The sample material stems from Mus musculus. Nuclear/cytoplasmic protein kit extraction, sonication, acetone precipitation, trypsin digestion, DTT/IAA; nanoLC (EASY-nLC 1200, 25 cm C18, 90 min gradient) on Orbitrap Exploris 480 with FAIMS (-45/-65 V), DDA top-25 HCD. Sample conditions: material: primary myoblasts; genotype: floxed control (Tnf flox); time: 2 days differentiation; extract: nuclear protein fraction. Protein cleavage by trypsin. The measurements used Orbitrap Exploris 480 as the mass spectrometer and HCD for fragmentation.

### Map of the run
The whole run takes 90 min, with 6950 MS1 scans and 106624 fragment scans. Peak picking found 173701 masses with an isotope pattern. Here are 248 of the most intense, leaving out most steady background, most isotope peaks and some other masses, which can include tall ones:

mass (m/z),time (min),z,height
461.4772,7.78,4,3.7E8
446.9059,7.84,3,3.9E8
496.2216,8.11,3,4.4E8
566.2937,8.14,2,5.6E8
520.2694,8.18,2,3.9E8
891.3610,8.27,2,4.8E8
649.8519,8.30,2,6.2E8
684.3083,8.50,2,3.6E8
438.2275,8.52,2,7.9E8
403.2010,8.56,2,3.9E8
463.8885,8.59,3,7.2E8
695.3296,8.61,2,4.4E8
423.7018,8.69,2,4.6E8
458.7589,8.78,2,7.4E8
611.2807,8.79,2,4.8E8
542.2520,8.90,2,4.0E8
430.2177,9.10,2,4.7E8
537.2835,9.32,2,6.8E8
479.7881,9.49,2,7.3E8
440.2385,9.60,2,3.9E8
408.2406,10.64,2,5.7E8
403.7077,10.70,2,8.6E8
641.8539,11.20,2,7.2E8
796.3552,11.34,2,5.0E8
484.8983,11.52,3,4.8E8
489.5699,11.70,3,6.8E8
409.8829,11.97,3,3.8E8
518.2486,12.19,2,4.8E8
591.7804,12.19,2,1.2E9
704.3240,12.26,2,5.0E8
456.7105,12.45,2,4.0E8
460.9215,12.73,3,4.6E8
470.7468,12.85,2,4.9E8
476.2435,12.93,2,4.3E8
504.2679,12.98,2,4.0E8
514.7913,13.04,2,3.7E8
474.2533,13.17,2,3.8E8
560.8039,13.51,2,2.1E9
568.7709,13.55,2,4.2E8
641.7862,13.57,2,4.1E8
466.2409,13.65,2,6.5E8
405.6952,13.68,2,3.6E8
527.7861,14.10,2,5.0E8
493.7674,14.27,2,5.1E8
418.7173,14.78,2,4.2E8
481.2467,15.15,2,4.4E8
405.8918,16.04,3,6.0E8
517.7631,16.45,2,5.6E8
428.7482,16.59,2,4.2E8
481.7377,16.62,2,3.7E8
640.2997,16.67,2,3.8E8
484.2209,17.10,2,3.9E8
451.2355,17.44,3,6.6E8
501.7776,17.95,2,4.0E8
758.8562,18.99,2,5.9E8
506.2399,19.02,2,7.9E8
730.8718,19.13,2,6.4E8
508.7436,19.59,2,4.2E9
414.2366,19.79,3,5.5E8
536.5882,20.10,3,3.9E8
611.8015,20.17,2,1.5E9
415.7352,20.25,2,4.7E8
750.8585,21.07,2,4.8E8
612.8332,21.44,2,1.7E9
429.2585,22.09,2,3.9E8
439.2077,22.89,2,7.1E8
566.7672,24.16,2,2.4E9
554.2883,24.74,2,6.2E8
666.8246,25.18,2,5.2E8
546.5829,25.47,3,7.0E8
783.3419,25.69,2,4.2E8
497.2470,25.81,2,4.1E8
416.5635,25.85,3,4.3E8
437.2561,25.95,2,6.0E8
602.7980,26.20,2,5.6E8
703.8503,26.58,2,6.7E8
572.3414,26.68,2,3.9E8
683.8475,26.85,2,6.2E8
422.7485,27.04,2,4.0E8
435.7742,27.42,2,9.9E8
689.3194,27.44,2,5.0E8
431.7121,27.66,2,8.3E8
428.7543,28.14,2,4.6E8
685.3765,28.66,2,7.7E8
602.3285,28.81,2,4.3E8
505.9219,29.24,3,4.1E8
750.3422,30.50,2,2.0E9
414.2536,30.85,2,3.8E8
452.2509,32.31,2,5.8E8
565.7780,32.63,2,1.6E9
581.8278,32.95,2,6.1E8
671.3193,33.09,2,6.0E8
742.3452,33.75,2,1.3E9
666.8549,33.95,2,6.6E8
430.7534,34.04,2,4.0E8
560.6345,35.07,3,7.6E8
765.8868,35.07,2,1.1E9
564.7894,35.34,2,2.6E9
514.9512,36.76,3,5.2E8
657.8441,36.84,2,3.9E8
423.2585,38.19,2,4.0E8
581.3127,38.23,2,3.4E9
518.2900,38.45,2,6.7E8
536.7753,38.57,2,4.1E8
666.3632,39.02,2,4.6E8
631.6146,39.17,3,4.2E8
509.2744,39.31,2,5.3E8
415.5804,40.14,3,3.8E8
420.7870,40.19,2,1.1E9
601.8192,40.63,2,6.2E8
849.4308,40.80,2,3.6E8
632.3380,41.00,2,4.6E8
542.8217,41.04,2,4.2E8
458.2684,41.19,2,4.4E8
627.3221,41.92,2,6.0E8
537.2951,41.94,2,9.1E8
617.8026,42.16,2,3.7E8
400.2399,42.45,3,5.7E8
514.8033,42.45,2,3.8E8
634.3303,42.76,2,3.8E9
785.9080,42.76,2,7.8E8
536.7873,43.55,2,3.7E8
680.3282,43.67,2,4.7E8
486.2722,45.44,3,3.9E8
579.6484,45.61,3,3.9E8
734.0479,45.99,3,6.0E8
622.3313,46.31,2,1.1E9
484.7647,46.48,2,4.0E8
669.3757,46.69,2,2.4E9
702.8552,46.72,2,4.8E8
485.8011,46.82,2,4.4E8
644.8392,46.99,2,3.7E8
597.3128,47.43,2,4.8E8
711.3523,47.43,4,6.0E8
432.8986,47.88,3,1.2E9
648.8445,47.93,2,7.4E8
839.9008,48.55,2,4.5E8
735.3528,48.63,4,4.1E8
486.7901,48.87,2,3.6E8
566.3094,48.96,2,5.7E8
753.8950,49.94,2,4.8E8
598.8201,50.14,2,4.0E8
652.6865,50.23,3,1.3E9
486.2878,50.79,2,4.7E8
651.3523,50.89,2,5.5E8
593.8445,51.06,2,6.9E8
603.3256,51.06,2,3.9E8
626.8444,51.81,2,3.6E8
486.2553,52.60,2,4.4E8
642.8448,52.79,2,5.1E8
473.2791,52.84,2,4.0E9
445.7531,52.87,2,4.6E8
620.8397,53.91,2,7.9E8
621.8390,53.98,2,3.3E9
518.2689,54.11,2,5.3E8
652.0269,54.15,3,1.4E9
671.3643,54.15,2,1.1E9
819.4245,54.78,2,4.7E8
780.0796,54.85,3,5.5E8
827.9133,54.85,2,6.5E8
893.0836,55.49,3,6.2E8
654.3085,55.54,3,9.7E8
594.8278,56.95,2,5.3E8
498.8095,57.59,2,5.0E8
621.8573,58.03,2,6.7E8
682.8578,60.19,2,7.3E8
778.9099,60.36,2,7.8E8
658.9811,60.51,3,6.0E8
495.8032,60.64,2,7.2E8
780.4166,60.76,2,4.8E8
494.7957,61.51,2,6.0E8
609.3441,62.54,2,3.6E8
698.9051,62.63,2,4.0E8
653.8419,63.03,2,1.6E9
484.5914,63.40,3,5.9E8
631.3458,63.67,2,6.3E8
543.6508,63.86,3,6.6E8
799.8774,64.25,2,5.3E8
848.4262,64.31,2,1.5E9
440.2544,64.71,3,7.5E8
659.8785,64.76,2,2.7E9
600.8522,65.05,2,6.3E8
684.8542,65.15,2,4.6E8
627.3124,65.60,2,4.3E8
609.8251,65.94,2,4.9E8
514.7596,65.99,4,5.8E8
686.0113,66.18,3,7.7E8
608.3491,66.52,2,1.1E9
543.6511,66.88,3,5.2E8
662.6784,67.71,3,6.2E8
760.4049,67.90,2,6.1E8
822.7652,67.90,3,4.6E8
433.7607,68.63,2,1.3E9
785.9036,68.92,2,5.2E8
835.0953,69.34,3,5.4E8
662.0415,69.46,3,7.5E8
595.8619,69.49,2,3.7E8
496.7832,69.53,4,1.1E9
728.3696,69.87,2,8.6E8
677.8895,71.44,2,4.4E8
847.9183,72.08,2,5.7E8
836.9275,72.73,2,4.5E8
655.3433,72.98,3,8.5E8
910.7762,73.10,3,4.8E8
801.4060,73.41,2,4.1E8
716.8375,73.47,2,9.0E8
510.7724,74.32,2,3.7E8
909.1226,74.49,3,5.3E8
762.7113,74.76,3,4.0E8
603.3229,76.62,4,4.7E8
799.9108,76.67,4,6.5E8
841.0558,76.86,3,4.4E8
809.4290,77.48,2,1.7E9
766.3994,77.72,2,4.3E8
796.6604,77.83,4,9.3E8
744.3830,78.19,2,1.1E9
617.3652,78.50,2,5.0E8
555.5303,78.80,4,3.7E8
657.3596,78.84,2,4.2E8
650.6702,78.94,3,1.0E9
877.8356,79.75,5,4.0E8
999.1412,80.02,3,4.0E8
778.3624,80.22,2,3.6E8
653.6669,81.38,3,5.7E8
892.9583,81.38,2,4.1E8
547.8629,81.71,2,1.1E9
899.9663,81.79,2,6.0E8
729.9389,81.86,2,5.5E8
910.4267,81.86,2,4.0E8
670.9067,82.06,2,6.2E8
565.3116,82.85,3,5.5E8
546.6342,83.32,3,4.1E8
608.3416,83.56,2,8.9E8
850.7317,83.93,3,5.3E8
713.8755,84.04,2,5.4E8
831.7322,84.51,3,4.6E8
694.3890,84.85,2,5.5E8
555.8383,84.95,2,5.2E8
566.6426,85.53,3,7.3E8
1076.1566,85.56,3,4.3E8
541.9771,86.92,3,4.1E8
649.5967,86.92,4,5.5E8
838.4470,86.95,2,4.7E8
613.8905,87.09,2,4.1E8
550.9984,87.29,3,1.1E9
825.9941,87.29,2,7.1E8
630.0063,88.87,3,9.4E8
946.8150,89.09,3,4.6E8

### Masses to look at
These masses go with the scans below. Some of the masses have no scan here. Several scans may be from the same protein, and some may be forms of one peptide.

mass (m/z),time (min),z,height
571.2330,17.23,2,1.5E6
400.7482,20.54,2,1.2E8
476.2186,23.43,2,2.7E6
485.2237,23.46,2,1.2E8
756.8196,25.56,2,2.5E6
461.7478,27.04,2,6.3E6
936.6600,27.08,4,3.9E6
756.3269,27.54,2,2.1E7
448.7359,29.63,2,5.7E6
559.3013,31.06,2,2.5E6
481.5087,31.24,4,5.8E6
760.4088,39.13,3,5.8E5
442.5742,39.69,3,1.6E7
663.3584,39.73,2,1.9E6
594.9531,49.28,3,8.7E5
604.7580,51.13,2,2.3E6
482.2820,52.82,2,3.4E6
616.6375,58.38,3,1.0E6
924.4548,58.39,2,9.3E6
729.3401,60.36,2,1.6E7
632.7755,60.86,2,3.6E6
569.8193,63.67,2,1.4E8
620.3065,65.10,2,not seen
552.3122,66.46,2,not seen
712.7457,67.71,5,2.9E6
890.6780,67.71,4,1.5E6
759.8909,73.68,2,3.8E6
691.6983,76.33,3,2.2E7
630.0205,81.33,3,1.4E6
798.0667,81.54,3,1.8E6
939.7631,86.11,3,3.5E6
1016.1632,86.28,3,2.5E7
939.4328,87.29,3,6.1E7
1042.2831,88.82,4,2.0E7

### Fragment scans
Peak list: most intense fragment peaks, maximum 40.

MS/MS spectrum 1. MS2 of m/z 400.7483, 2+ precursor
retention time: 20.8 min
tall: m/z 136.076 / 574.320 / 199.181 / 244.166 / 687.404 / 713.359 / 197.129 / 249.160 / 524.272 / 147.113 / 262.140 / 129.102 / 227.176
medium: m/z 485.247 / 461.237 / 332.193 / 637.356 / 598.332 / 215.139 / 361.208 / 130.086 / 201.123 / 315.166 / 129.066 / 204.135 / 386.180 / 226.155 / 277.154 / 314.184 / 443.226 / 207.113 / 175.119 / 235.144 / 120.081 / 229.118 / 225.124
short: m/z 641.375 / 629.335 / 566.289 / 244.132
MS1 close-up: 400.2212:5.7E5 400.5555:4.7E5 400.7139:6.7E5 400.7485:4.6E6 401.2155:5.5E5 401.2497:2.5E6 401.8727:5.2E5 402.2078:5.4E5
Best hit: ILLEQGK - strong, 95%
Source protein: Citrate synthase, mitochondrial (Cs, Q9CZU6) (or a close relative)
Fragment assignments: y1 147.113 | y2 204.135 | y3 332.193 | y4 461.237 | y5 574.320 | y6 687.404 | b2 227.176 | y1-H2O 129.102 | y1-NH3 130.086 | y3-H2O 314.184 | y3-NH3 315.166 | y4-H2O 443.226 | b6-NH3 637.356 | a2 199.181

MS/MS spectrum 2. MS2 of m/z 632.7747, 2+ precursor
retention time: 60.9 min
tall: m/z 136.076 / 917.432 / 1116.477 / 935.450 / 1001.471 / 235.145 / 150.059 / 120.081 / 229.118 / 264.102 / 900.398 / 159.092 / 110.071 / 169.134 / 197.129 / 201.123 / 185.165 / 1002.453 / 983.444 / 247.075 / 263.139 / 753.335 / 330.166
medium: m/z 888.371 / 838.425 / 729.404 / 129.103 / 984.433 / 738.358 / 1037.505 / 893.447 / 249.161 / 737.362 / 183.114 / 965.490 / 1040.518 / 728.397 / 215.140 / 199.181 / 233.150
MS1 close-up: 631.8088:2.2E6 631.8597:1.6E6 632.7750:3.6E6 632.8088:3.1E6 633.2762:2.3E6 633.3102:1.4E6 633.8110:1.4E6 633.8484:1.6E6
Best hit: LDWSHNFTNM - very strong, 99%
Source protein: Citrate synthase, mitochondrial (Cs, Q9CZU6)
Fragment assignments: y1 150.059 | y2 264.102 | b2 229.118 | b6 753.335 | b7 900.398 | y2-NH3 247.075 | b8-H2O 983.444 | b8-NH3 984.433 | a2 201.123 | immonium H 110.071 | immonium F 120.081 | immonium W 159.092

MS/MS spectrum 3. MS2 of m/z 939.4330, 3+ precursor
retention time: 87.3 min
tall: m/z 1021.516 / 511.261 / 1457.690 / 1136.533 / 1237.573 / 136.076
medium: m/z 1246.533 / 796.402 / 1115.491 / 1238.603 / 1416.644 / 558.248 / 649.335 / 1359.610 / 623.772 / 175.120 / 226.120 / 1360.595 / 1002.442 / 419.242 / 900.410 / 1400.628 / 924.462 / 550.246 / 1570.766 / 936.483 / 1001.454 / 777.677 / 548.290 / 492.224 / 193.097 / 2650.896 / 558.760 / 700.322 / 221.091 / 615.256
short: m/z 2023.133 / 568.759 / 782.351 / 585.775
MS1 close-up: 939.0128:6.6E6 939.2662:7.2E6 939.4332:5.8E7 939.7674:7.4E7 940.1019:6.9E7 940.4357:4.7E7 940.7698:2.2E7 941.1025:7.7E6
Best hit: LDWSHNFTNMLGYTDPQFTELMR - very strong, 99%
Source protein: Citrate synthase, mitochondrial (Cs, Q9CZU6)
Fragment assignments: y1 175.120 | y3 419.242 | y4 548.290 | y5 649.335 | y6 796.402 | y7 924.462 | y8 1021.516 | y8^2 511.261 | y9 1136.533 | y10 1237.573 | y11 1400.628 | y12 1457.690 | y13 1570.766 | b7 900.410 | b8 1001.454 | b9 1115.491 | b9^2 558.248 | b10 1246.533 | b10^2 623.772 | b11 1359.610 | b12 1416.644 | b8-H2O^2 492.224 | b10-NH3^2 615.256 | b12-NH3^2 700.322 | b17-NH3^2 1002.442 | internal-GY-CO 193.097 | internal-GY 221.091 | internal-PQ 226.120 | immonium Y 136.076

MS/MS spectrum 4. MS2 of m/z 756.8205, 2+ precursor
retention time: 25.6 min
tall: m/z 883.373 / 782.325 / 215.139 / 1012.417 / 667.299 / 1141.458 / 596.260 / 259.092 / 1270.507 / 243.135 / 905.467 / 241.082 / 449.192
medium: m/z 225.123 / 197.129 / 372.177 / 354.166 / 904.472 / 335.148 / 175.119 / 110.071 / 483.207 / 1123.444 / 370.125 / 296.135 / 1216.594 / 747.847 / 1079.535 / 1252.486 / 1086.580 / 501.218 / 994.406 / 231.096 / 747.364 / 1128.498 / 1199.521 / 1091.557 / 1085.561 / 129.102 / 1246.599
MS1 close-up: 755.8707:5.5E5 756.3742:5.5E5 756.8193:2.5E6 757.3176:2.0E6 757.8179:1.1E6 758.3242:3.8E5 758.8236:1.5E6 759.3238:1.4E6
Best hit: ELEEETN[+0.9840]AFNC[+57.0215]R - very strong, 99%
Source protein: Septin-8 (Septin8, Q8CHH9)
Fragment assignments: y1 175.119 | y2 335.148 | y3 449.192 | y4 596.260 | y5 667.299 | y6 782.325 | y7 883.373 | y8 1012.417 | y9 1141.458 | y10 1270.507 | b2 243.135 | b3 372.177 | b4 501.218 | y8-H2O 994.406 | y9-H2O 1123.444 | y10-H2O 1252.486 | b2-H2O 225.123 | b3-H2O 354.166 | b4-H2O 483.207 | a2 215.139 | internal-ET 231.096 | internal-EE-H2O 241.082 | internal-EE 259.092

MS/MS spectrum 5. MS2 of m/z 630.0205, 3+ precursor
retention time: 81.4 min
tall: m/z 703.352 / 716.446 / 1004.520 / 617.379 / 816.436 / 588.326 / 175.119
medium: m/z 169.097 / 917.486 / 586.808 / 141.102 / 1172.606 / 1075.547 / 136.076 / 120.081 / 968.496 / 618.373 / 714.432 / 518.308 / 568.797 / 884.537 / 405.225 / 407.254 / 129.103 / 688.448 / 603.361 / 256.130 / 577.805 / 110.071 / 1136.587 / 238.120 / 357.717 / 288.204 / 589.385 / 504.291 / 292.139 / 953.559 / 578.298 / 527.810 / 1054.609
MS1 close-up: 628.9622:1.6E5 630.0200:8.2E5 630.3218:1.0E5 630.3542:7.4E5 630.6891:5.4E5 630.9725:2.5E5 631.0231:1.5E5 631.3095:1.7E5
Best hit: GPHLIVVPASTIDNWLR - very strong, 99%
Source protein: SWI/SNF-related matrix-associated actin-dependent regulator of chromatin subfamily A containing DEAD/H box 1 (Smarcad1, Q04692)
Fragment assignments: y1 175.119 | y2 288.204 | y4 588.326 | y5 703.352 | y6 816.436 | y7 917.486 | y8 1004.520 | y9 1075.547 | y10 1172.606 | y10^2 586.808 | b3 292.139 | b4 405.225 | b5 518.308 | b6 617.379 | b7 716.446 | b8^2 407.254 | b9 884.537 | y10-H2O^2 577.805 | y10-NH3^2 578.298 | b10-H2O 953.559 | b11-H2O 1054.609 | b11-H2O^2 527.810 | a6 589.385 | a7 688.448 | internal-PA-CO 141.102 | internal-PA 169.097 | internal-PAS-H2O 238.120 | internal-PAS 256.130 | immonium H 110.071

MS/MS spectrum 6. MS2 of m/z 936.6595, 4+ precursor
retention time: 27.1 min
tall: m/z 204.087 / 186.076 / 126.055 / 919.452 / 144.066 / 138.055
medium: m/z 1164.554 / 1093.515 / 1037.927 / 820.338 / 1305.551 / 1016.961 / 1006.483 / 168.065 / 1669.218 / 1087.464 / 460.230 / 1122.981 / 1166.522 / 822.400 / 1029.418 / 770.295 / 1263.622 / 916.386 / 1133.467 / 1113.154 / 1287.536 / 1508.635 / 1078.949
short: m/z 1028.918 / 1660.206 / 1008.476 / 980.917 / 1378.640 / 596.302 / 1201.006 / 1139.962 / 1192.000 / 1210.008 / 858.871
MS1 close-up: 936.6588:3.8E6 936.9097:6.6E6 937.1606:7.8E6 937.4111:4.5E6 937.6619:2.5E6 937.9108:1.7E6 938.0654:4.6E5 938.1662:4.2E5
Best hit: none found

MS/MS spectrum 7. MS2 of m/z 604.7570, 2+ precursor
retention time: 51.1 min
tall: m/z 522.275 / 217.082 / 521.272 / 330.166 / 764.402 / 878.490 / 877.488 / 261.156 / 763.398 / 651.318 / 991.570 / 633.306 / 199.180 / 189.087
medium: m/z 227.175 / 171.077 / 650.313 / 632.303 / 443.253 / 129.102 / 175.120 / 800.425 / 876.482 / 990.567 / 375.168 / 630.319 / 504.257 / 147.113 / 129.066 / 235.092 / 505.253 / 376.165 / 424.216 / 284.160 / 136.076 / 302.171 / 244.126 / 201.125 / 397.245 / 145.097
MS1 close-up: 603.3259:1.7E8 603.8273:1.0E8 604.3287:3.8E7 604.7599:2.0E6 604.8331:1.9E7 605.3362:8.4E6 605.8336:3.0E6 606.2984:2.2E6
Best hit: no peptide assigned
Some peaks fit a peptide that may have been co-isolated: TDLLLEPYNK, charge 2, m/z 603.32; its peaks: y1 147.113 | b2 217.082 | y2 261.156 | b3 330.166 | y3 424.216 | b4 443.253 | y4 521.272 | y5 650.313 | y6 763.398 | y7 876.482

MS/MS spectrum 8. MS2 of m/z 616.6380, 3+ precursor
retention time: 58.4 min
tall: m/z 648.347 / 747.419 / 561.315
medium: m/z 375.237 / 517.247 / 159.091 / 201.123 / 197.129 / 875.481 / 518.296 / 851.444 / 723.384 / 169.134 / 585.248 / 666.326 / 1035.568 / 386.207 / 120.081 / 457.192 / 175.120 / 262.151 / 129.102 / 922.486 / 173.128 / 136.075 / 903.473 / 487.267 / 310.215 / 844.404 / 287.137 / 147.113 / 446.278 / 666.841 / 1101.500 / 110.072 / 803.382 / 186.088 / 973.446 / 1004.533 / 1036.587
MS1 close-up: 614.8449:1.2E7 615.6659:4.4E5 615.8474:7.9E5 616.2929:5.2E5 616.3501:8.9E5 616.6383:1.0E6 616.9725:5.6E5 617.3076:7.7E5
Best hit: VTGQMPTEEQVSWLSR - very strong, 99%
Source protein: Citrate synthase, mitochondrial (Cs, Q9CZU6)
Fragment assignments: y1 175.120 | y2 262.151 | y3 375.237 | y4 561.315 | y5 648.347 | y6 747.419 | y7 875.481 | y8 1004.533 | y11^2 666.326 | b2 201.123 | b4 386.207 | b5 517.247 | b9 973.446 | b10 1101.500 | a2 173.128 | internal-GQ 186.088 | internal-TGQ 287.137 | internal-PTEE 457.192 | immonium W 159.091

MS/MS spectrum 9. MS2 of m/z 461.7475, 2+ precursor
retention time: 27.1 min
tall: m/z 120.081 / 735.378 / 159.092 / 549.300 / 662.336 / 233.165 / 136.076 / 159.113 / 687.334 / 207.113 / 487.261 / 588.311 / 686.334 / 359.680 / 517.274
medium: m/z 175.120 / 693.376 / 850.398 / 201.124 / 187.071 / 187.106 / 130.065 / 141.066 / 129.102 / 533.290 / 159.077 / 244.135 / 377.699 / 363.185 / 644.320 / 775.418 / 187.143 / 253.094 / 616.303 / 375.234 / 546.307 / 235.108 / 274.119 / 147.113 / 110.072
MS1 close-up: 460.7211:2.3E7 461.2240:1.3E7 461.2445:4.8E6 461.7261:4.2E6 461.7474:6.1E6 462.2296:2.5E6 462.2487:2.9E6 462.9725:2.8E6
Best hit: FIEGISEK - strong, 90%
Source protein: RNA cytidine acetyltransferase (Nat10, Q8K224)
Fragment assignments: y1 147.113 | y3 363.185 | y5 533.290 | y6 662.336 | y7 775.418 | y1-H2O 129.102 | y6-H2O 644.320 | a2 233.165 | immonium F 120.081

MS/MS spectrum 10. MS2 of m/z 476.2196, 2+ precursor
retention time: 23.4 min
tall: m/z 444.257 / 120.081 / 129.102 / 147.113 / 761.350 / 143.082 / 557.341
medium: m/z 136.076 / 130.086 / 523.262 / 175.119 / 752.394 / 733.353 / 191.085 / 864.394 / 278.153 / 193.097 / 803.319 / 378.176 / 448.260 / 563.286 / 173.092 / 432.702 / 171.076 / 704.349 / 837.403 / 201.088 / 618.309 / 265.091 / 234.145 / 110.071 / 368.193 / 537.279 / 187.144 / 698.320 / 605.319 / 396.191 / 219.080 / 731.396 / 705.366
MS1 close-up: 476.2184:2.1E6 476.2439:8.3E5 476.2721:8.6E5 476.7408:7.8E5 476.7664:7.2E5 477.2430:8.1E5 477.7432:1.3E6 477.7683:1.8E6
Best hit: SMST[-18.0106]DGLMK - weak, 60% / SMS[-18.0106]TDGLMK - very weak, 30%
The site of the modification is ambiguous.
Source protein: Citrate synthase, mitochondrial (Cs, Q9CZU6)
Fragment assignments (top candidate): y1 147.113 | y2 278.153 | y4 448.260 | y5 563.286 | y7 733.353 | y8 864.394 | y8^2 432.702 | b2 219.080 | y1-H2O 129.102 | y1-NH3 130.086 | a2 191.085

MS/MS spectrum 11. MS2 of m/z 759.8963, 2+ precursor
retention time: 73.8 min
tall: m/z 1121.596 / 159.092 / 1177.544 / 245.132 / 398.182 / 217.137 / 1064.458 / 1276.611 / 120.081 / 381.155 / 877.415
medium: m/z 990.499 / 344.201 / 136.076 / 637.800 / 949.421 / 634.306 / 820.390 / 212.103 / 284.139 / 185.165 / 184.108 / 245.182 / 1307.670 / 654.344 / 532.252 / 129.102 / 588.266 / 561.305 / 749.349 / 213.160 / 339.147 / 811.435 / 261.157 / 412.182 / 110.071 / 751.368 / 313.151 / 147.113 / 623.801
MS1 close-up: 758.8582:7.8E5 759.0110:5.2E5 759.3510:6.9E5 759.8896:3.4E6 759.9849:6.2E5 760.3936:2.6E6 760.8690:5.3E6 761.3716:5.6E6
Best hit: NPWPNVDAHSGVLL - weak, 45% / another sequence or form - weak, 55%
Source protein: Citrate synthase, mitochondrial (Cs, Q9CZU6), if the peptide is right
Fragment assignments: y2 245.182 | y8 811.435 | y11 1121.596 | y11^2 561.305 | y12 1307.670 | y12^2 654.344 | b2 212.103 | b3 398.182 | b11^2 588.266 | b12^2 637.800 | b3-NH3 381.155 | a2 184.108 | precursor-NH3^2 751.368 | internal-VL-CO 185.165 | internal-VL 213.160 | internal-PW 284.139 | immonium H 110.071 | immonium W 159.092

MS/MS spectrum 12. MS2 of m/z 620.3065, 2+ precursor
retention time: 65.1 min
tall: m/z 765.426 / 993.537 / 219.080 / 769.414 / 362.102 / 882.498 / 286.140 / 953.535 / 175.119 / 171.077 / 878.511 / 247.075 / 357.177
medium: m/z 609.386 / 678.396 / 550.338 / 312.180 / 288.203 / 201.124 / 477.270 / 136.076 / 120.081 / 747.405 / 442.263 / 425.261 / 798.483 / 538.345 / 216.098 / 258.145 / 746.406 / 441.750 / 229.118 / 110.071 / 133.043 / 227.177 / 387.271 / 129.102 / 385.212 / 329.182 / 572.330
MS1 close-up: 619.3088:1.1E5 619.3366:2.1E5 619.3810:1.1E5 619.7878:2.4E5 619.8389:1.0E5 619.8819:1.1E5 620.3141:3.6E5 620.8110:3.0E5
Best hit: DMDLSQYVIR - very strong, 99%
Source protein: RNA cytidine acetyltransferase (Nat10, Q8K224)
Fragment assignments: y1 175.119 | y2 288.203 | y3 387.271 | y4 550.338 | y5 678.396 | y6 765.426 | y7 878.511 | y8 993.537 | b2 247.075 | b3 362.102 | a2 219.080 | internal-LS 201.124 | internal-SQ 216.098 | internal-DL 229.118 | internal-LSQ 329.182 | immonium Y 136.076

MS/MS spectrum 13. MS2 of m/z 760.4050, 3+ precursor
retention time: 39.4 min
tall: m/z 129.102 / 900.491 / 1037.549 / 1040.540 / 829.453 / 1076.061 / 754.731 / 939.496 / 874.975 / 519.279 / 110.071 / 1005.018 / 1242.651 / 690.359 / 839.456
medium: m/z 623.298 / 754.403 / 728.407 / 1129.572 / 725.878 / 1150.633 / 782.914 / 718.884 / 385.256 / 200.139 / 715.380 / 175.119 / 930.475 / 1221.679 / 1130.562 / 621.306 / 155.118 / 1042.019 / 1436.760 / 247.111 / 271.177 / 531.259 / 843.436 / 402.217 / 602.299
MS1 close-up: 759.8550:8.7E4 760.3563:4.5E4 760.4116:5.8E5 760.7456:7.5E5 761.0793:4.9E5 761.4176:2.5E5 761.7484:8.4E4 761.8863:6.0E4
Best hit: KAAMEALQSQALHATSQQPLR - very strong, 99%
Source protein: Septin-8 (Septin8, Q8CHH9)
Fragment assignments: y1 175.119 | y3 385.256 | y6 728.407 | y7 829.453 | y8 900.491 | y9 1037.549 | y9^2 519.279 | y10 1150.633 | y11 1221.679 | y13 1436.760 | y13^2 718.884 | y14^2 782.914 | y15^2 839.456 | y16^2 874.975 | y17^2 939.496 | y18^2 1005.018 | y19^2 1040.540 | y20^2 1076.061 | b2 200.139 | b3 271.177 | b4 402.217 | b5 531.259 | b6 602.299 | b7 715.380 | b8 843.436 | b9 930.475 | b11 1129.572 | b12 1242.651 | b13^2 690.359 | b14^2 725.878 | precursor-H2O^3 754.403 | precursor-NH3^3 754.731 | immonium H 110.071

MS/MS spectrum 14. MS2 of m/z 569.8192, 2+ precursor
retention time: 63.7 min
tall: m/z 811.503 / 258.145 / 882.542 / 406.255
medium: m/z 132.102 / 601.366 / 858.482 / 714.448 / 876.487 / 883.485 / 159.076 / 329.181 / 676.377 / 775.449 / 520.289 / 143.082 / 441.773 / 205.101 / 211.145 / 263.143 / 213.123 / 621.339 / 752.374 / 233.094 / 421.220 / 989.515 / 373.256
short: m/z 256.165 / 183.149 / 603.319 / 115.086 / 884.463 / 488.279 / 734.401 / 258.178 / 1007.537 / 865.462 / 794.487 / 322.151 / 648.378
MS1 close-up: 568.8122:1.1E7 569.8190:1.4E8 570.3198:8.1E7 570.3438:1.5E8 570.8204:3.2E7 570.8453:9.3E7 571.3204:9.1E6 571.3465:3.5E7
Best hit: AALPSHVVTML - very strong, 99%
Source protein: Citrate synthase, mitochondrial (Cs, Q9CZU6)
Fragment assignments: y1 132.102 | y2 263.143 | y8 883.485 | b2 143.082 | b3 256.165 | b7 676.377 | b8 775.449 | b9 876.487 | b10 1007.537 | y8-H2O 865.462 | b9-H2O 858.482 | b10-H2O 989.515 | a2 115.086 | internal-PSH 322.151 | internal-PSHV 421.220 | internal-PSHVV 520.289 | internal-PSHVVT 621.339

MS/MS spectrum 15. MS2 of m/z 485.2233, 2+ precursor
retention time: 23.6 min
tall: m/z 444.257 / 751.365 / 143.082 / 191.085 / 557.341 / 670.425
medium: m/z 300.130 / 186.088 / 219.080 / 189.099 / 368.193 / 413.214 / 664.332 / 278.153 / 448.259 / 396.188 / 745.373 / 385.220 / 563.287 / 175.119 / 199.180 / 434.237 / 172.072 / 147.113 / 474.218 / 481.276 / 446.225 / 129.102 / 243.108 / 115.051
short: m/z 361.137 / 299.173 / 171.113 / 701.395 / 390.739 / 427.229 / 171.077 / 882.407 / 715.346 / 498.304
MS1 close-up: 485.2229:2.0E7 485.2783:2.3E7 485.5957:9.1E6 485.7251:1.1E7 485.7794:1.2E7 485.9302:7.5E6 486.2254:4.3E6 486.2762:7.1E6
Best hit: SMSTDGLMK - very strong, 99%
Source protein: Citrate synthase, mitochondrial (Cs, Q9CZU6)
Fragment assignments: y1 147.113 | y2 278.153 | y4 448.259 | y5 563.287 | y6 664.332 | y7 751.365 | y8 882.407 | b2 219.080 | y1-H2O 129.102 | a2 191.085 | internal-STDG 361.137
Likely interfering peptide: GGGQIIPTAR, charge 2, m/z 485.28; its peaks: b2 115.051 | b3 172.072 | y1 175.119 | b4 300.130 | b5 413.214 | y4 444.257 | y5 557.341 | y6 670.425

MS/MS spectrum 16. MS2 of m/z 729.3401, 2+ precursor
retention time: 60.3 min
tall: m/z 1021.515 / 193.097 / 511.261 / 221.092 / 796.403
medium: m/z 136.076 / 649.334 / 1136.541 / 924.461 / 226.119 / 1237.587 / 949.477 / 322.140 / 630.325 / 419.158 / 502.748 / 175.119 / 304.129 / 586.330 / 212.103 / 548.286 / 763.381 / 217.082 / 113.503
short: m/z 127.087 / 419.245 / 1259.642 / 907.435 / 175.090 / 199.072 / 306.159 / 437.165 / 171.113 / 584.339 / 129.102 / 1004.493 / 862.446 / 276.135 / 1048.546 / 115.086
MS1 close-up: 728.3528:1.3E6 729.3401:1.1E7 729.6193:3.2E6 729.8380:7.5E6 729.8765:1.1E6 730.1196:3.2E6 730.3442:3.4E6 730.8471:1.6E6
Against scan 3, this peptide measures about 1358.61 Da lighter. Recurring here: that scan's y4, y5, y6, y7, y8, y8^2, y9 and y10.
Best hit: GYTDPQFTELMR - very strong, 99%
Source protein: Citrate synthase, mitochondrial (Cs, Q9CZU6)
Fragment assignments: y1 175.119 | y2 306.159 | y3 419.245 | y4 548.286 | y5 649.334 | y6 796.403 | y7 924.461 | y8 1021.515 | y8^2 511.261 | y9 1136.541 | y10 1237.587 | b2 221.092 | b3 322.140 | b4 437.165 | y7-NH3 907.435 | y8-NH3 1004.493 | y8-NH3^2 502.748 | b3-H2O 304.129 | b4-H2O 419.158 | a2 193.097 | internal-TD-H2O 199.072 | internal-TD 217.082 | internal-PQ 226.119 | internal-QF 276.135 | immonium Y 136.076

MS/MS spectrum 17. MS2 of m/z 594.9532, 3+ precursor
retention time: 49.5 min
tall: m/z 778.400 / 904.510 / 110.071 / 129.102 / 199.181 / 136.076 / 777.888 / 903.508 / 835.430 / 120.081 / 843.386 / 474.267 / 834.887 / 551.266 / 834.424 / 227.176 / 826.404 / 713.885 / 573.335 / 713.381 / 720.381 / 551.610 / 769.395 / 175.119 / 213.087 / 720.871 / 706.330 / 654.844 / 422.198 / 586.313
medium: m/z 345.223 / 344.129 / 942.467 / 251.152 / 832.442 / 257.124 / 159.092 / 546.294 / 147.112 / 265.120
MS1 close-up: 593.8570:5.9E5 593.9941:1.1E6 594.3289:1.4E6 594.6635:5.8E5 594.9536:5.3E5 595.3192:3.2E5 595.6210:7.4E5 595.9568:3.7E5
Best hit: MPDMGPVLVHC[+57.0215]SAGVGR - very strong, 99%
Source protein: Receptor-type tyrosine-protein phosphatase gamma (Ptprg, Q05909)
Fragment assignments: y1 175.119 | y6 546.294 | y7 706.330 | y8 843.386 | y8^2 422.198 | y9 942.467 | y13^2 654.844 | y15^2 777.888 | y16^2 826.404 | b3 344.129 | immonium H 110.071
Likely interfering peptide: NKEQGTYEDFVEGLR, charge 3, m/z 595.62; its peaks: y3 345.223 | y4 474.267 | y5 573.335 | y7 835.430

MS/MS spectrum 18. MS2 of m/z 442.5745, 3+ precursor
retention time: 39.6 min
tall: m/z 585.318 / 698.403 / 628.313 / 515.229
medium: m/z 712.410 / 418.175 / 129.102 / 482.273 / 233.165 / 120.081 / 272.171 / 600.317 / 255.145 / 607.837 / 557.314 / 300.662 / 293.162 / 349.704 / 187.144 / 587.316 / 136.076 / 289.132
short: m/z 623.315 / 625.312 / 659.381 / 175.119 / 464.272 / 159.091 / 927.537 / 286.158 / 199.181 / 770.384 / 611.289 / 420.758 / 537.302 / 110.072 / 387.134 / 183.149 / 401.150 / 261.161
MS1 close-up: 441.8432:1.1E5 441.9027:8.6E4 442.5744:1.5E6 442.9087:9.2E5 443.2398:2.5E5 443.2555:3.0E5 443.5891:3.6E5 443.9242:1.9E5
Best hit: KC[+57.0215]EPIIMT[-18.0106]VPR - strong, 85% / another sequence or form - very weak, 15%
Source protein: Coronin-1C (Coro1c, Q9WUM4) (or a close relative)
Fragment assignments: y1 175.119 | y2 272.171 | y5 585.318 | y5^2 293.162 | y6 698.403 | y6^2 349.704 | b2 289.132 | b3 418.175 | b4 515.229 | b5 628.313 | y2-NH3 255.145 | b3-NH3 401.150 | b5-NH3 611.289 | a5 600.317 | internal-C[+57.0215]EP 387.134

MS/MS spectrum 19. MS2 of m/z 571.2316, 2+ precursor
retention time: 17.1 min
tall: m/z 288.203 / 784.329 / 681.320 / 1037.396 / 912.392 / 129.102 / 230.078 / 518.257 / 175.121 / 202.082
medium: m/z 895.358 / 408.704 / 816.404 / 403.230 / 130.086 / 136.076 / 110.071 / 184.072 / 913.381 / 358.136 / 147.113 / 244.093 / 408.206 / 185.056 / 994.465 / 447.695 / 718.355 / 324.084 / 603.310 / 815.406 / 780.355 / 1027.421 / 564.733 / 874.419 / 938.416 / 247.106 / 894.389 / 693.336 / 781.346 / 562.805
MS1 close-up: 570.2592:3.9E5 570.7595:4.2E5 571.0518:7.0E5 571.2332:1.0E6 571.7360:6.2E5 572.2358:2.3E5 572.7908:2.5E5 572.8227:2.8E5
Best hit: NDQCYDDIR - very strong, 99%
Source protein: Coronin-1C (Coro1c, Q9WUM4)
Fragment assignments: y1 175.121 | y2 288.203 | y3 403.230 | y4 518.257 | y5 681.320 | y6 784.329 | y7 912.392 | y8 1027.421 | b2 230.078 | b3 358.136 | y7-NH3 895.358 | y7-H2O^2 447.695 | a2 202.082 | internal-DQ 244.093 | immonium Y 136.076

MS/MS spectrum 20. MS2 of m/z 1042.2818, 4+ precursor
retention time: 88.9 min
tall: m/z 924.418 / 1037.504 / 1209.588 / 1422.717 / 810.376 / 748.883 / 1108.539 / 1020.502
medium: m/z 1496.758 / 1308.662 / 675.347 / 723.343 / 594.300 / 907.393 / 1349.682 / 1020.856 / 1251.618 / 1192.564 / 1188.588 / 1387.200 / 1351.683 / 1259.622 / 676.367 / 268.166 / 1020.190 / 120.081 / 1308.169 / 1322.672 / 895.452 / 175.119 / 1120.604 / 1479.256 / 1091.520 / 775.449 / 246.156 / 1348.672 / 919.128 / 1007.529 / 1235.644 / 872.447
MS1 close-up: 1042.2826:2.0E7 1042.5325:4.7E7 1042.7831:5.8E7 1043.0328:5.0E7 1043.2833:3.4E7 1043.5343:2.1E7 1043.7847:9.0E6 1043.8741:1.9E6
Best hit: AALPSHVVTMLDNFPTNLHPMSQLSAAITALNSESNFAR - very strong, 99%
Source protein: Citrate synthase, mitochondrial (Cs, Q9CZU6)
Fragment assignments: y1 175.119 | y2 246.156 | y5 594.300 | y6 723.343 | y7 810.376 | y8 924.418 | y9 1037.504 | y10 1108.539 | y11 1209.588 | y12 1322.672 | b8 775.449 | b10 1007.529 | b12 1235.644 | b13 1349.682 | b13^2 675.347 | b14 1496.758 | b14^2 748.883 | b23^2 1251.618 | b24^2 1308.169 | b24^3 872.447 | b25^2 1351.683 | b26^2 1387.200 | b27^2 1422.717 | b28^2 1479.256 | b29^3 1020.190 | y8-NH3 907.393 | y10-NH3 1091.520 | y11-NH3 1192.564 | immonium F 120.081 | b24^2+i 1308.662

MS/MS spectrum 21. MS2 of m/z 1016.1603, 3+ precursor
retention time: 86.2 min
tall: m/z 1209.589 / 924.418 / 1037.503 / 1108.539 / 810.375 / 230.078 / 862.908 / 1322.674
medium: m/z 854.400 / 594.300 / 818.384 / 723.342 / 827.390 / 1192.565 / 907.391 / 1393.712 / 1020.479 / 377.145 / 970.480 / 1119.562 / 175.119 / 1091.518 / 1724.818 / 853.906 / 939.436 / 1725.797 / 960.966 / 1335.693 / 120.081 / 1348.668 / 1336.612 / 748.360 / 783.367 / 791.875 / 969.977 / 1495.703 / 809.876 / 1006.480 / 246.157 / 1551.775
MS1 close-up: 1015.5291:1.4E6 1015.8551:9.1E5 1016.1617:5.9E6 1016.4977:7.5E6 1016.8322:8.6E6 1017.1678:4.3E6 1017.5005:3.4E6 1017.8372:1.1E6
Against scan 20, the neutral mass is about 1119.64 Da lighter. Shared peaks include that scan's y5, y6, y7, y8, y9, y10, y11 and y12. Shifted by that mass, divided by the ion's charge: that scan's b24^2 to 748.360 (b13^2 here), b25^2 to 791.875 (b14^2 here), b26^2 to 827.390 (b15^2 here), b27^2 to 862.908 (b16^2 here).
Best hit: DNFPTNLHPMSQLSAAITALNSESNFAR - very strong, 99%
Source protein: Citrate synthase, mitochondrial (Cs, Q9CZU6)
Fragment assignments: y1 175.119 | y2 246.157 | y5 594.300 | y6 723.342 | y7 810.375 | y8 924.418 | y9 1037.503 | y10 1108.539 | y11 1209.589 | y12 1322.674 | y13 1393.712 | y15 1551.775 | b2 230.078 | b3 377.145 | b8 939.436 | b13 1495.703 | b13^2 748.360 | b14^2 791.875 | b15^2 827.390 | b16 1724.818 | b16^2 862.908 | b18^2 969.977 | y8-NH3 907.391 | y9-NH3 1020.479 | y10-NH3 1091.518 | y11-NH3 1192.565 | b15-H2O^2 818.384 | b16-H2O^2 853.906 | b16-NH3^2 854.400 | b18-H2O^2 960.966 | immonium F 120.081 | b18^2+i 970.480

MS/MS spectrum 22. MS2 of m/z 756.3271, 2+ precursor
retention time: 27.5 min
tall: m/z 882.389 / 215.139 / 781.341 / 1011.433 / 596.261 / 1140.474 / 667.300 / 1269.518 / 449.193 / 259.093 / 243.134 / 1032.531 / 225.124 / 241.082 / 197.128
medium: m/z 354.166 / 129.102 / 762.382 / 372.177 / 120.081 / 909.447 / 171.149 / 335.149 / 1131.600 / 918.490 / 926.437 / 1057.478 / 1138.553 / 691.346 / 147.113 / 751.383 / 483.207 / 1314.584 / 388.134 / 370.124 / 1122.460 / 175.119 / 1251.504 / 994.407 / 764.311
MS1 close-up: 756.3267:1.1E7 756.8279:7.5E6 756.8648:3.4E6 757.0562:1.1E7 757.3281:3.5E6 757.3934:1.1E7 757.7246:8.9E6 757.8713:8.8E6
Against scan 4, this peptide measures about 0.99 Da lighter. Recurring here: that scan's b2, b3, y1, y2, y3, y4 and y5. Shifted by that mass: that scan's y6 to 781.341, y7 to 882.389, y8 to 1011.433, y9 to 1140.474, y10 to 1269.518.
Best hit: ELEEETNAFNC[+57.0215]R - very strong, 99%
Source protein: Septin-8 (Septin8, Q8CHH9)
Fragment assignments: y1 175.119 | y2 335.149 | y3 449.193 | y4 596.261 | y5 667.300 | y6 781.341 | y7 882.389 | y8 1011.433 | y9 1140.474 | y10 1269.518 | b2 243.134 | b3 372.177 | y6-NH3 764.311 | y8-NH3 994.407 | y9-H2O 1122.460 | y10-H2O 1251.504 | b2-H2O 225.124 | b3-H2O 354.166 | b4-H2O 483.207 | a2 215.139 | internal-EE-H2O 241.082 | internal-EE 259.093 | internal-EEE-H2O 370.124 | internal-EEE 388.134 | immonium F 120.081
Likely interfering peptide: KTC[+57.0215]TTVAFTQVNSEDKGALAK, charge 3, m/z 757.06; its peaks: y1 147.113 | b6 691.346 | b7 762.382 | b8 909.447 | y9 918.490 | y10 1032.531 | y11 1131.600 | b10 1138.553

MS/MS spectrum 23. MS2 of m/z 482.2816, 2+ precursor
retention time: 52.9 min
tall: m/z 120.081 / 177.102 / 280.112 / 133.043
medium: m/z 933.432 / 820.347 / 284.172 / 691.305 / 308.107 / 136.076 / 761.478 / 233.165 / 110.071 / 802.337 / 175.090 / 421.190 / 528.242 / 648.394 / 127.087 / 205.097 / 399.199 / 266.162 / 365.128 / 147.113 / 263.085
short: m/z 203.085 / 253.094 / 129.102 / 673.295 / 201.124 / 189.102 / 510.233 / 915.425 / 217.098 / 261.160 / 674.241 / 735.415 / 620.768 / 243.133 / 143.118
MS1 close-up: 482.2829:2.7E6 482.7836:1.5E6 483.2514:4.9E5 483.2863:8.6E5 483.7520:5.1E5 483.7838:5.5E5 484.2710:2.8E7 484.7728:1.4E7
Best hit: AMLSLISTK - strong, 90%
Source protein: Receptor-type tyrosine-protein phosphatase gamma (Ptprg, Q05909)
Fragment assignments: y1 147.113 | y6 648.394 | y7 761.478 | b2 203.085 | y1-H2O 129.102 | a2 175.090
Likely interfering peptide: GFC[+57.0215]FLEYEDHK, charge 3, m/z 482.21; its peaks: b2 205.097 | y2 284.172 | b3 365.128 | y3 399.199 | y4 528.242 | y5 691.305 | y6 820.347 | y7 933.432

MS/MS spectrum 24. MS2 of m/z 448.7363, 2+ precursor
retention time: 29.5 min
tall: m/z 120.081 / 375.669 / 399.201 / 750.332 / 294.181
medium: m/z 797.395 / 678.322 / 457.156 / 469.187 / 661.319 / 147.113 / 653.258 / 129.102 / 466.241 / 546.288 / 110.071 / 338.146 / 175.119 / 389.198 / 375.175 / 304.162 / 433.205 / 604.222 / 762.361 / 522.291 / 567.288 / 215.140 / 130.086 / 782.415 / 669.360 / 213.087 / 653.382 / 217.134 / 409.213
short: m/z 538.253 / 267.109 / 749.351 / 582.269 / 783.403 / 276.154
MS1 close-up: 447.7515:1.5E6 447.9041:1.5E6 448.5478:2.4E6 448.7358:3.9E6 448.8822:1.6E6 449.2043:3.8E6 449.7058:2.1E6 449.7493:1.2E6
Best hit: VFT[-18.0106]TGFSR - strong, 85% / another sequence or form - very weak, 15%
Source protein: Coronin-1C (Coro1c, Q9WUM4) (or a close relative)
Fragment assignments: y1 175.119 | y4 466.241 | y5 567.288 | y7 797.395 | y7^2 399.201 | immonium F 120.081

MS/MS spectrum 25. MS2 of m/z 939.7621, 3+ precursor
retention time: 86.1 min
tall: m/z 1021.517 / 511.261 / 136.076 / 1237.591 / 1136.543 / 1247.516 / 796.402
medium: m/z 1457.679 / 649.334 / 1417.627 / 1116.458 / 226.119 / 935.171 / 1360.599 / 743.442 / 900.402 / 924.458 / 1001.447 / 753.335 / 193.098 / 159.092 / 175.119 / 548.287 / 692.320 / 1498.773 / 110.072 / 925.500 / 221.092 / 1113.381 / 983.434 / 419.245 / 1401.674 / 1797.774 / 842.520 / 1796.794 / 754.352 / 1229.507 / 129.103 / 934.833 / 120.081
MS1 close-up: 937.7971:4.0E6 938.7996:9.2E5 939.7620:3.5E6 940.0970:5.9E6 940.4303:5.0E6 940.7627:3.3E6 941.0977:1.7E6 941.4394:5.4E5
Compared with scan 3, the neutral mass is about 0.99 Da heavier. The peaks in common include scan 3's y5, y6, y7, y8, y8^2, y9, y10 and y12. Moved by the same mass: that scan's b10 to 1247.516, b11 to 1360.599, b12 to 1417.627.
Best hit: LDWSHNFTN[+0.9840]MLGYTDPQFTELMR - very strong, 99%
Source protein: Citrate synthase, mitochondrial (Cs, Q9CZU6)
Fragment assignments: y1 175.119 | y3 419.245 | y4 548.287 | y5 649.334 | y6 796.402 | y7 924.458 | y8 1021.517 | y8^2 511.261 | y9 1136.543 | y10 1237.591 | y12 1457.679 | b6 753.335 | b7 900.402 | b8 1001.447 | b10 1247.516 | b11 1360.599 | b12 1417.627 | y11-NH3^2 692.320 | b8-H2O 983.434 | b10-H2O 1229.507 | internal-GY-CO 193.098 | internal-GY 221.092 | internal-PQ 226.119 | immonium H 110.072 | immonium F 120.081 | immonium Y 136.076 | immonium W 159.092

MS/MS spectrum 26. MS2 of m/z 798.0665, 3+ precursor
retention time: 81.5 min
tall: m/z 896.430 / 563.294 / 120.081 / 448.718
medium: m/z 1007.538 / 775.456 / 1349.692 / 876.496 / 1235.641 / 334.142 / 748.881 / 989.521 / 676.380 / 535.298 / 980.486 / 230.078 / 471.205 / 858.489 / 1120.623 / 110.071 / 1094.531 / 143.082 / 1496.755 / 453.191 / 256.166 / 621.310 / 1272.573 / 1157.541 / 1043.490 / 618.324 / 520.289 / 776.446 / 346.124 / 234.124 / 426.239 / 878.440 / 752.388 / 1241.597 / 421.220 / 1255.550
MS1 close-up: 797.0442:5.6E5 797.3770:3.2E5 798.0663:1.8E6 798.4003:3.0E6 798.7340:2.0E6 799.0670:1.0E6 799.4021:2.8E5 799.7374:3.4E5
Relative to scan 14, the neutral mass is about 1253.55 Da heavier. Recurring here: that scan's b2, b3, b7, b8, b9 and b10.
Best hit: AALPSHVVTMLDNFPTNLHPMS - very strong, 99%
Source protein: Citrate synthase, mitochondrial (Cs, Q9CZU6)
Fragment assignments: y3 334.142 | y4 471.205 | y8 896.430 | y8^2 448.718 | y9 1043.490 | y10 1157.541 | y11 1272.573 | b2 143.082 | b3 256.166 | b7 676.380 | b8 775.456 | b9 876.496 | b10 1007.538 | b11 1120.623 | b12 1235.641 | b12^2 618.324 | b13 1349.692 | b14 1496.755 | b14^2 748.881 | y4-H2O 453.191 | y11-NH3 1255.550 | b9-H2O 858.489 | b10-H2O 989.521 | internal-DN 230.078 | internal-PSHV 421.220 | internal-PTNL 426.239 | internal-PSHVV 520.289 | internal-PTNLH 563.294 | immonium H 110.071 | immonium F 120.081

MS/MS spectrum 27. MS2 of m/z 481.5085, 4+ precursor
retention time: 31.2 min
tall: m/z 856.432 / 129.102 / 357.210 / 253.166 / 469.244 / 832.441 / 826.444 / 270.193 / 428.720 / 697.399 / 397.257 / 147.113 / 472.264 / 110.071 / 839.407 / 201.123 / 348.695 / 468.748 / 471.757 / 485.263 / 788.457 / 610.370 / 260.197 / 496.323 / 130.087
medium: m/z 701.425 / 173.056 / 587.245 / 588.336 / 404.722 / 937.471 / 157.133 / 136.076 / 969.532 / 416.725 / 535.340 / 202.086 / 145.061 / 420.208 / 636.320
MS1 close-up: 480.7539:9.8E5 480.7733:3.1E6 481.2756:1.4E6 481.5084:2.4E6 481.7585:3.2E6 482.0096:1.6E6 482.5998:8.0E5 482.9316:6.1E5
Best hit: LRPQT[-18.0106]YDLQESNVHLK - weak, 60% / LRPQTYD[-18.0106]LQESNVHLK - very weak, 25% / another sequence or form - very weak, 15%
The site of the modification is ambiguous.
Source protein: Septin-8 (Septin8, Q8CHH9)
Fragment assignments (top candidate): y1 147.113 | y2 260.197 | y3 397.257 | y4 496.323 | y5 610.370 | y6 697.399 | y7 826.444 | b2 270.193 | b7 856.432 | b7^2 428.720 | b8^2 485.263 | y1-H2O 129.102 | y1-NH3 130.087 | y7-H2O^2 404.722 | y8-NH3 937.471 | y8-H2O^2 468.748 | y8-NH3^2 469.244 | b2-NH3 253.166 | b7-NH3 839.407 | b7-NH3^2 420.208 | internal-PQT[-18.0106]YD 587.245 | immonium H 110.071 | immonium Y 136.076

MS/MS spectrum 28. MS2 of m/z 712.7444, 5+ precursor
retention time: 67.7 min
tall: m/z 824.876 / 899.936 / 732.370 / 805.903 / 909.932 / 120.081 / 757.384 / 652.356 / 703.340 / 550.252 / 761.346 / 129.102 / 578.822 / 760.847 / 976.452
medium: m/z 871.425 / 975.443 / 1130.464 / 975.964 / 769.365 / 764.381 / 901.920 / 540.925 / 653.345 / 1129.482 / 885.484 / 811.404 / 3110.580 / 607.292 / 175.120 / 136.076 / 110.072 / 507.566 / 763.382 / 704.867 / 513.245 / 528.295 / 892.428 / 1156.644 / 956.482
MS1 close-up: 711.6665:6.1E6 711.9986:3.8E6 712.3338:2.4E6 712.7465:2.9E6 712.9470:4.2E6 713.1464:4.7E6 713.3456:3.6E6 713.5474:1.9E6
Best hit: KEGSSHNWQHITDQIGMFC[+57.0215]FTGLKPEQVER - strong, 90%
Source protein: Aspartate aminotransferase, mitochondrial (Got2, P05202)
Fragment assignments: y1 175.120 | y6 757.384 | y7 885.484 | y9^2 528.295 | y10 1156.644 | y10^2 578.822 | y11^2 652.356 | y12^2 732.370 | y13^2 805.903 | y14^2 871.425 | y15^2 899.936 | y16^2 956.482 | b12^2 703.340 | b13^2 760.847 | b13^3 507.566 | b14^2 824.876 | b14^3 550.252 | b16^2 909.932 | b17^2 975.443 | immonium H 110.072 | immonium F 120.081 | b13^2+i 761.346

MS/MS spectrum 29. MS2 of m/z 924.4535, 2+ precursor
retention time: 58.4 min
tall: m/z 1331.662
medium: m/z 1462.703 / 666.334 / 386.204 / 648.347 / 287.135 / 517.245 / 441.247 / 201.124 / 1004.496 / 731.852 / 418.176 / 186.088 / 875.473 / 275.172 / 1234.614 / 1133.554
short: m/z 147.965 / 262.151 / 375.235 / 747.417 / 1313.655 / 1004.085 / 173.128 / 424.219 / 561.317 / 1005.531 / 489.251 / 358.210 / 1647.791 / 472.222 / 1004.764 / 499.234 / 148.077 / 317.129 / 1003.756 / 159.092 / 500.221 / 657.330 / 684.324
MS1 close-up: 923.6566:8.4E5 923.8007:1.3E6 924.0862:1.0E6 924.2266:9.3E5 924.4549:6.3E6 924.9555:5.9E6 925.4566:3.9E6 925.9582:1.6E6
Same neutral mass as scan 8, in a different charge state and at about the same time. The peaks in common include scan 8's b5, y2, y3, y4, y5, y6, y7 and y11^2.
Best hit: VTGQMPTEEQVSWLSR - very strong, 99%
Source protein: Citrate synthase, mitochondrial (Cs, Q9CZU6)
Fragment assignments: y2 262.151 | y3 375.235 | y4 561.317 | y5 648.347 | y6 747.417 | y7 875.473 | y9 1133.554 | y10 1234.614 | y11 1331.662 | y11^2 666.334 | y12 1462.703 | y12^2 731.852 | y14 1647.791 | b2 201.124 | b4 386.204 | b5 517.245 | y3-NH3 358.210 | y11-H2O 1313.655 | y11-H2O^2 657.330 | b5-H2O 499.234 | b5-NH3 500.221 | a2 173.128 | a5 489.251 | internal-GQ 186.088 | internal-TGQ 287.135 | internal-GQM 317.129 | internal-TGQM 418.176 | internal-PTEEQV 684.324 | immonium W 159.092

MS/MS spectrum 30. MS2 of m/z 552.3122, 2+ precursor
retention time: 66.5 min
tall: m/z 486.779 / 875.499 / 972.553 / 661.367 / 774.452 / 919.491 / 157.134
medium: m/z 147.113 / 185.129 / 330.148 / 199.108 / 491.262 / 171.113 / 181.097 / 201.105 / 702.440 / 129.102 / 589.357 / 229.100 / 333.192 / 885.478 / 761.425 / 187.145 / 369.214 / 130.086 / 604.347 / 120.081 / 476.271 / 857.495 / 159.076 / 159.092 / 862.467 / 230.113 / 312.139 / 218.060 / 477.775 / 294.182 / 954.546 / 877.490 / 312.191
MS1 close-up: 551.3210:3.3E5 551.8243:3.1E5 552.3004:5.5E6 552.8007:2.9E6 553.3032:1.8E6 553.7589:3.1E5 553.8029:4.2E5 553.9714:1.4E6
Best hit: ALGC[+57.0215]ILSELK - very strong, 99%
Source protein: SWI/SNF-related matrix-associated actin-dependent regulator of chromatin subfamily A containing DEAD/H box 1 (Smarcad1, Q04692)
Fragment assignments: y1 147.113 | y4 476.271 | y5 589.357 | y6 702.440 | y7 862.467 | y8 919.491 | b2 185.129 | y1-H2O 129.102 | y1-NH3 130.086 | a2 157.134

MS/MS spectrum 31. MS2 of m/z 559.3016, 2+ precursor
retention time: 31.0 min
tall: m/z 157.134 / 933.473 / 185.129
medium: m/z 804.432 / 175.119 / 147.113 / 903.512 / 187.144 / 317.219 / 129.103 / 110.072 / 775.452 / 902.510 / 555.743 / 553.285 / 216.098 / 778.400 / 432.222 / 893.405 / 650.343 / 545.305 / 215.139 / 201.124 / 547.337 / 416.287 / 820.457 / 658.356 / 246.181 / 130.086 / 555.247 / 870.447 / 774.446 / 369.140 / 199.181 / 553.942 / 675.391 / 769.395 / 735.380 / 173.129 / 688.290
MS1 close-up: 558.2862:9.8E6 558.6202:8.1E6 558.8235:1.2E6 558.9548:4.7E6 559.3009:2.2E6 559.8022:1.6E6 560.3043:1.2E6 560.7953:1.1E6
Best hit: AIEEQMVAVK - very strong, 99%
Source protein: RNA cytidine acetyltransferase (Nat10, Q8K224)
Fragment assignments: y1 147.113 | y2 246.181 | y3 317.219 | y4 416.287 | y6 675.391 | y7 804.432 | y8 933.473 | b2 185.129 | y1-H2O 129.103 | y1-NH3 130.086 | y6-NH3 658.356 | a2 157.134

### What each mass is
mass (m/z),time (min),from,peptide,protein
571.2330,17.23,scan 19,NDQCYDDIR,Coro1c
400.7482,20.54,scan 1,ILLEQGK,Cs (or a close relative)
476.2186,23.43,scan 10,SMST[-18.0106]DGLMK (site uncertain),Cs
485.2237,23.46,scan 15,SMSTDGLMK,Cs
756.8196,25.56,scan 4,ELEEETN[+0.9840]AFNC[+57.0215]R,Septin8
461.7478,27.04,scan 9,FIEGISEK,Nat10
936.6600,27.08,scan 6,no label,-
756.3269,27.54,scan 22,ELEEETNAFNC[+57.0215]R,Septin8
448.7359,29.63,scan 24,VFT[-18.0106]TGFSR,Coro1c (or a close relative)
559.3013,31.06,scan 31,AIEEQMVAVK,Nat10
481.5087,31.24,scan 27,LRPQT[-18.0106]YDLQESNVHLK (site uncertain),Septin8
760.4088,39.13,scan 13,KAAMEALQSQALHATSQQPLR,Septin8
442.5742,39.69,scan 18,KC[+57.0215]EPIIMT[-18.0106]VPR,Coro1c (or a close relative)
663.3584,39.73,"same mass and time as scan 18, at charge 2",KC[+57.0215]EPIIMT[-18.0106]VPR,Coro1c (or a close relative)
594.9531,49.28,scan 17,MPDMGPVLVHC[+57.0215]SAGVGR,Ptprg
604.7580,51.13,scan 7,no label,-
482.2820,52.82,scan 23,AMLSLISTK,Ptprg
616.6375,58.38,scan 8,VTGQMPTEEQVSWLSR,Cs
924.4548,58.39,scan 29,VTGQMPTEEQVSWLSR,Cs
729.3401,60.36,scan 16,GYTDPQFTELMR,Cs
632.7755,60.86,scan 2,LDWSHNFTNM,Cs
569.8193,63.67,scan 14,AALPSHVVTML,Cs
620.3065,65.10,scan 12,DMDLSQYVIR,Nat10
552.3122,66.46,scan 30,ALGC[+57.0215]ILSELK,Smarcad1
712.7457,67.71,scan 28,KEGSSHNWQHITDQIGMFC[+57.0215]FTGLKPEQVER,Got2
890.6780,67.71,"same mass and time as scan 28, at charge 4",KEGSSHNWQHITDQIGMFC[+57.0215]FTGLKPEQVER,Got2
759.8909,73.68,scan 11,NPWPNVDAHSGVLL (only a guess),"Cs, if the peptide is right"
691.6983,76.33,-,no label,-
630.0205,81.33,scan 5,GPHLIVVPASTIDNWLR,Smarcad1
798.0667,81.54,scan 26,AALPSHVVTMLDNFPTNLHPMS,Cs
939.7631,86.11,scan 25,LDWSHNFTN[+0.9840]MLGYTDPQFTELMR,Cs
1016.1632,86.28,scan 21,DNFPTNLHPMSQLSAAITALNSESNFAR,Cs
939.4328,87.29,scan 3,LDWSHNFTNMLGYTDPQFTELMR,Cs
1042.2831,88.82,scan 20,AALPSHVVTMLDNFPTNLHPMSQLSAAITALNSESNFAR,Cs

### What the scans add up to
- Scans 1, 2, 3, 8, 10, 14, 15, 16, 20, 21, 25, 26 and 29: 10 peptides of Citrate synthase, mitochondrial (Cs, Q9CZU6). These scans cover residues 124-139, 145-183, 234-256, 387-393 and 451-459 of its 464 residues. 1 of the peptides could also come from a close relative. Scan 11 may belong here too.
- Scans 4, 13, 22 and 27: 3 peptides of Septin-8 (Septin8, Q8CHH9). These scans cover residues 83-98 and 390-422 of its 429 residues.
- Scans 5 and 30: 2 peptides of SWI/SNF-related matrix-associated actin-dependent regulator of chromatin subfamily A containing DEAD/H box 1 (Smarcad1, Q04692). These scans cover residues 541-557 and 853-862 of its 1021 residues.
- Scans 9, 12 and 31: 3 peptides of RNA cytidine acetyltransferase (Nat10, Q8K224). These scans cover residues 267-274, 913-922 and 957-966 of its 1024 residues.
- Scans 17 and 23: 2 peptides of Receptor-type tyrosine-protein phosphatase gamma (Ptprg, Q05909). These scans cover residues 1047-1063 and 1403-1411 of its 1442 residues.
- Scans 18, 19 and 24: 3 peptides of Coronin-1C (Coro1c, Q9WUM4). These scans cover residues 20-28, 232-239 and 342-352 of its 474 residues. 2 of the peptides could also come from a close relative.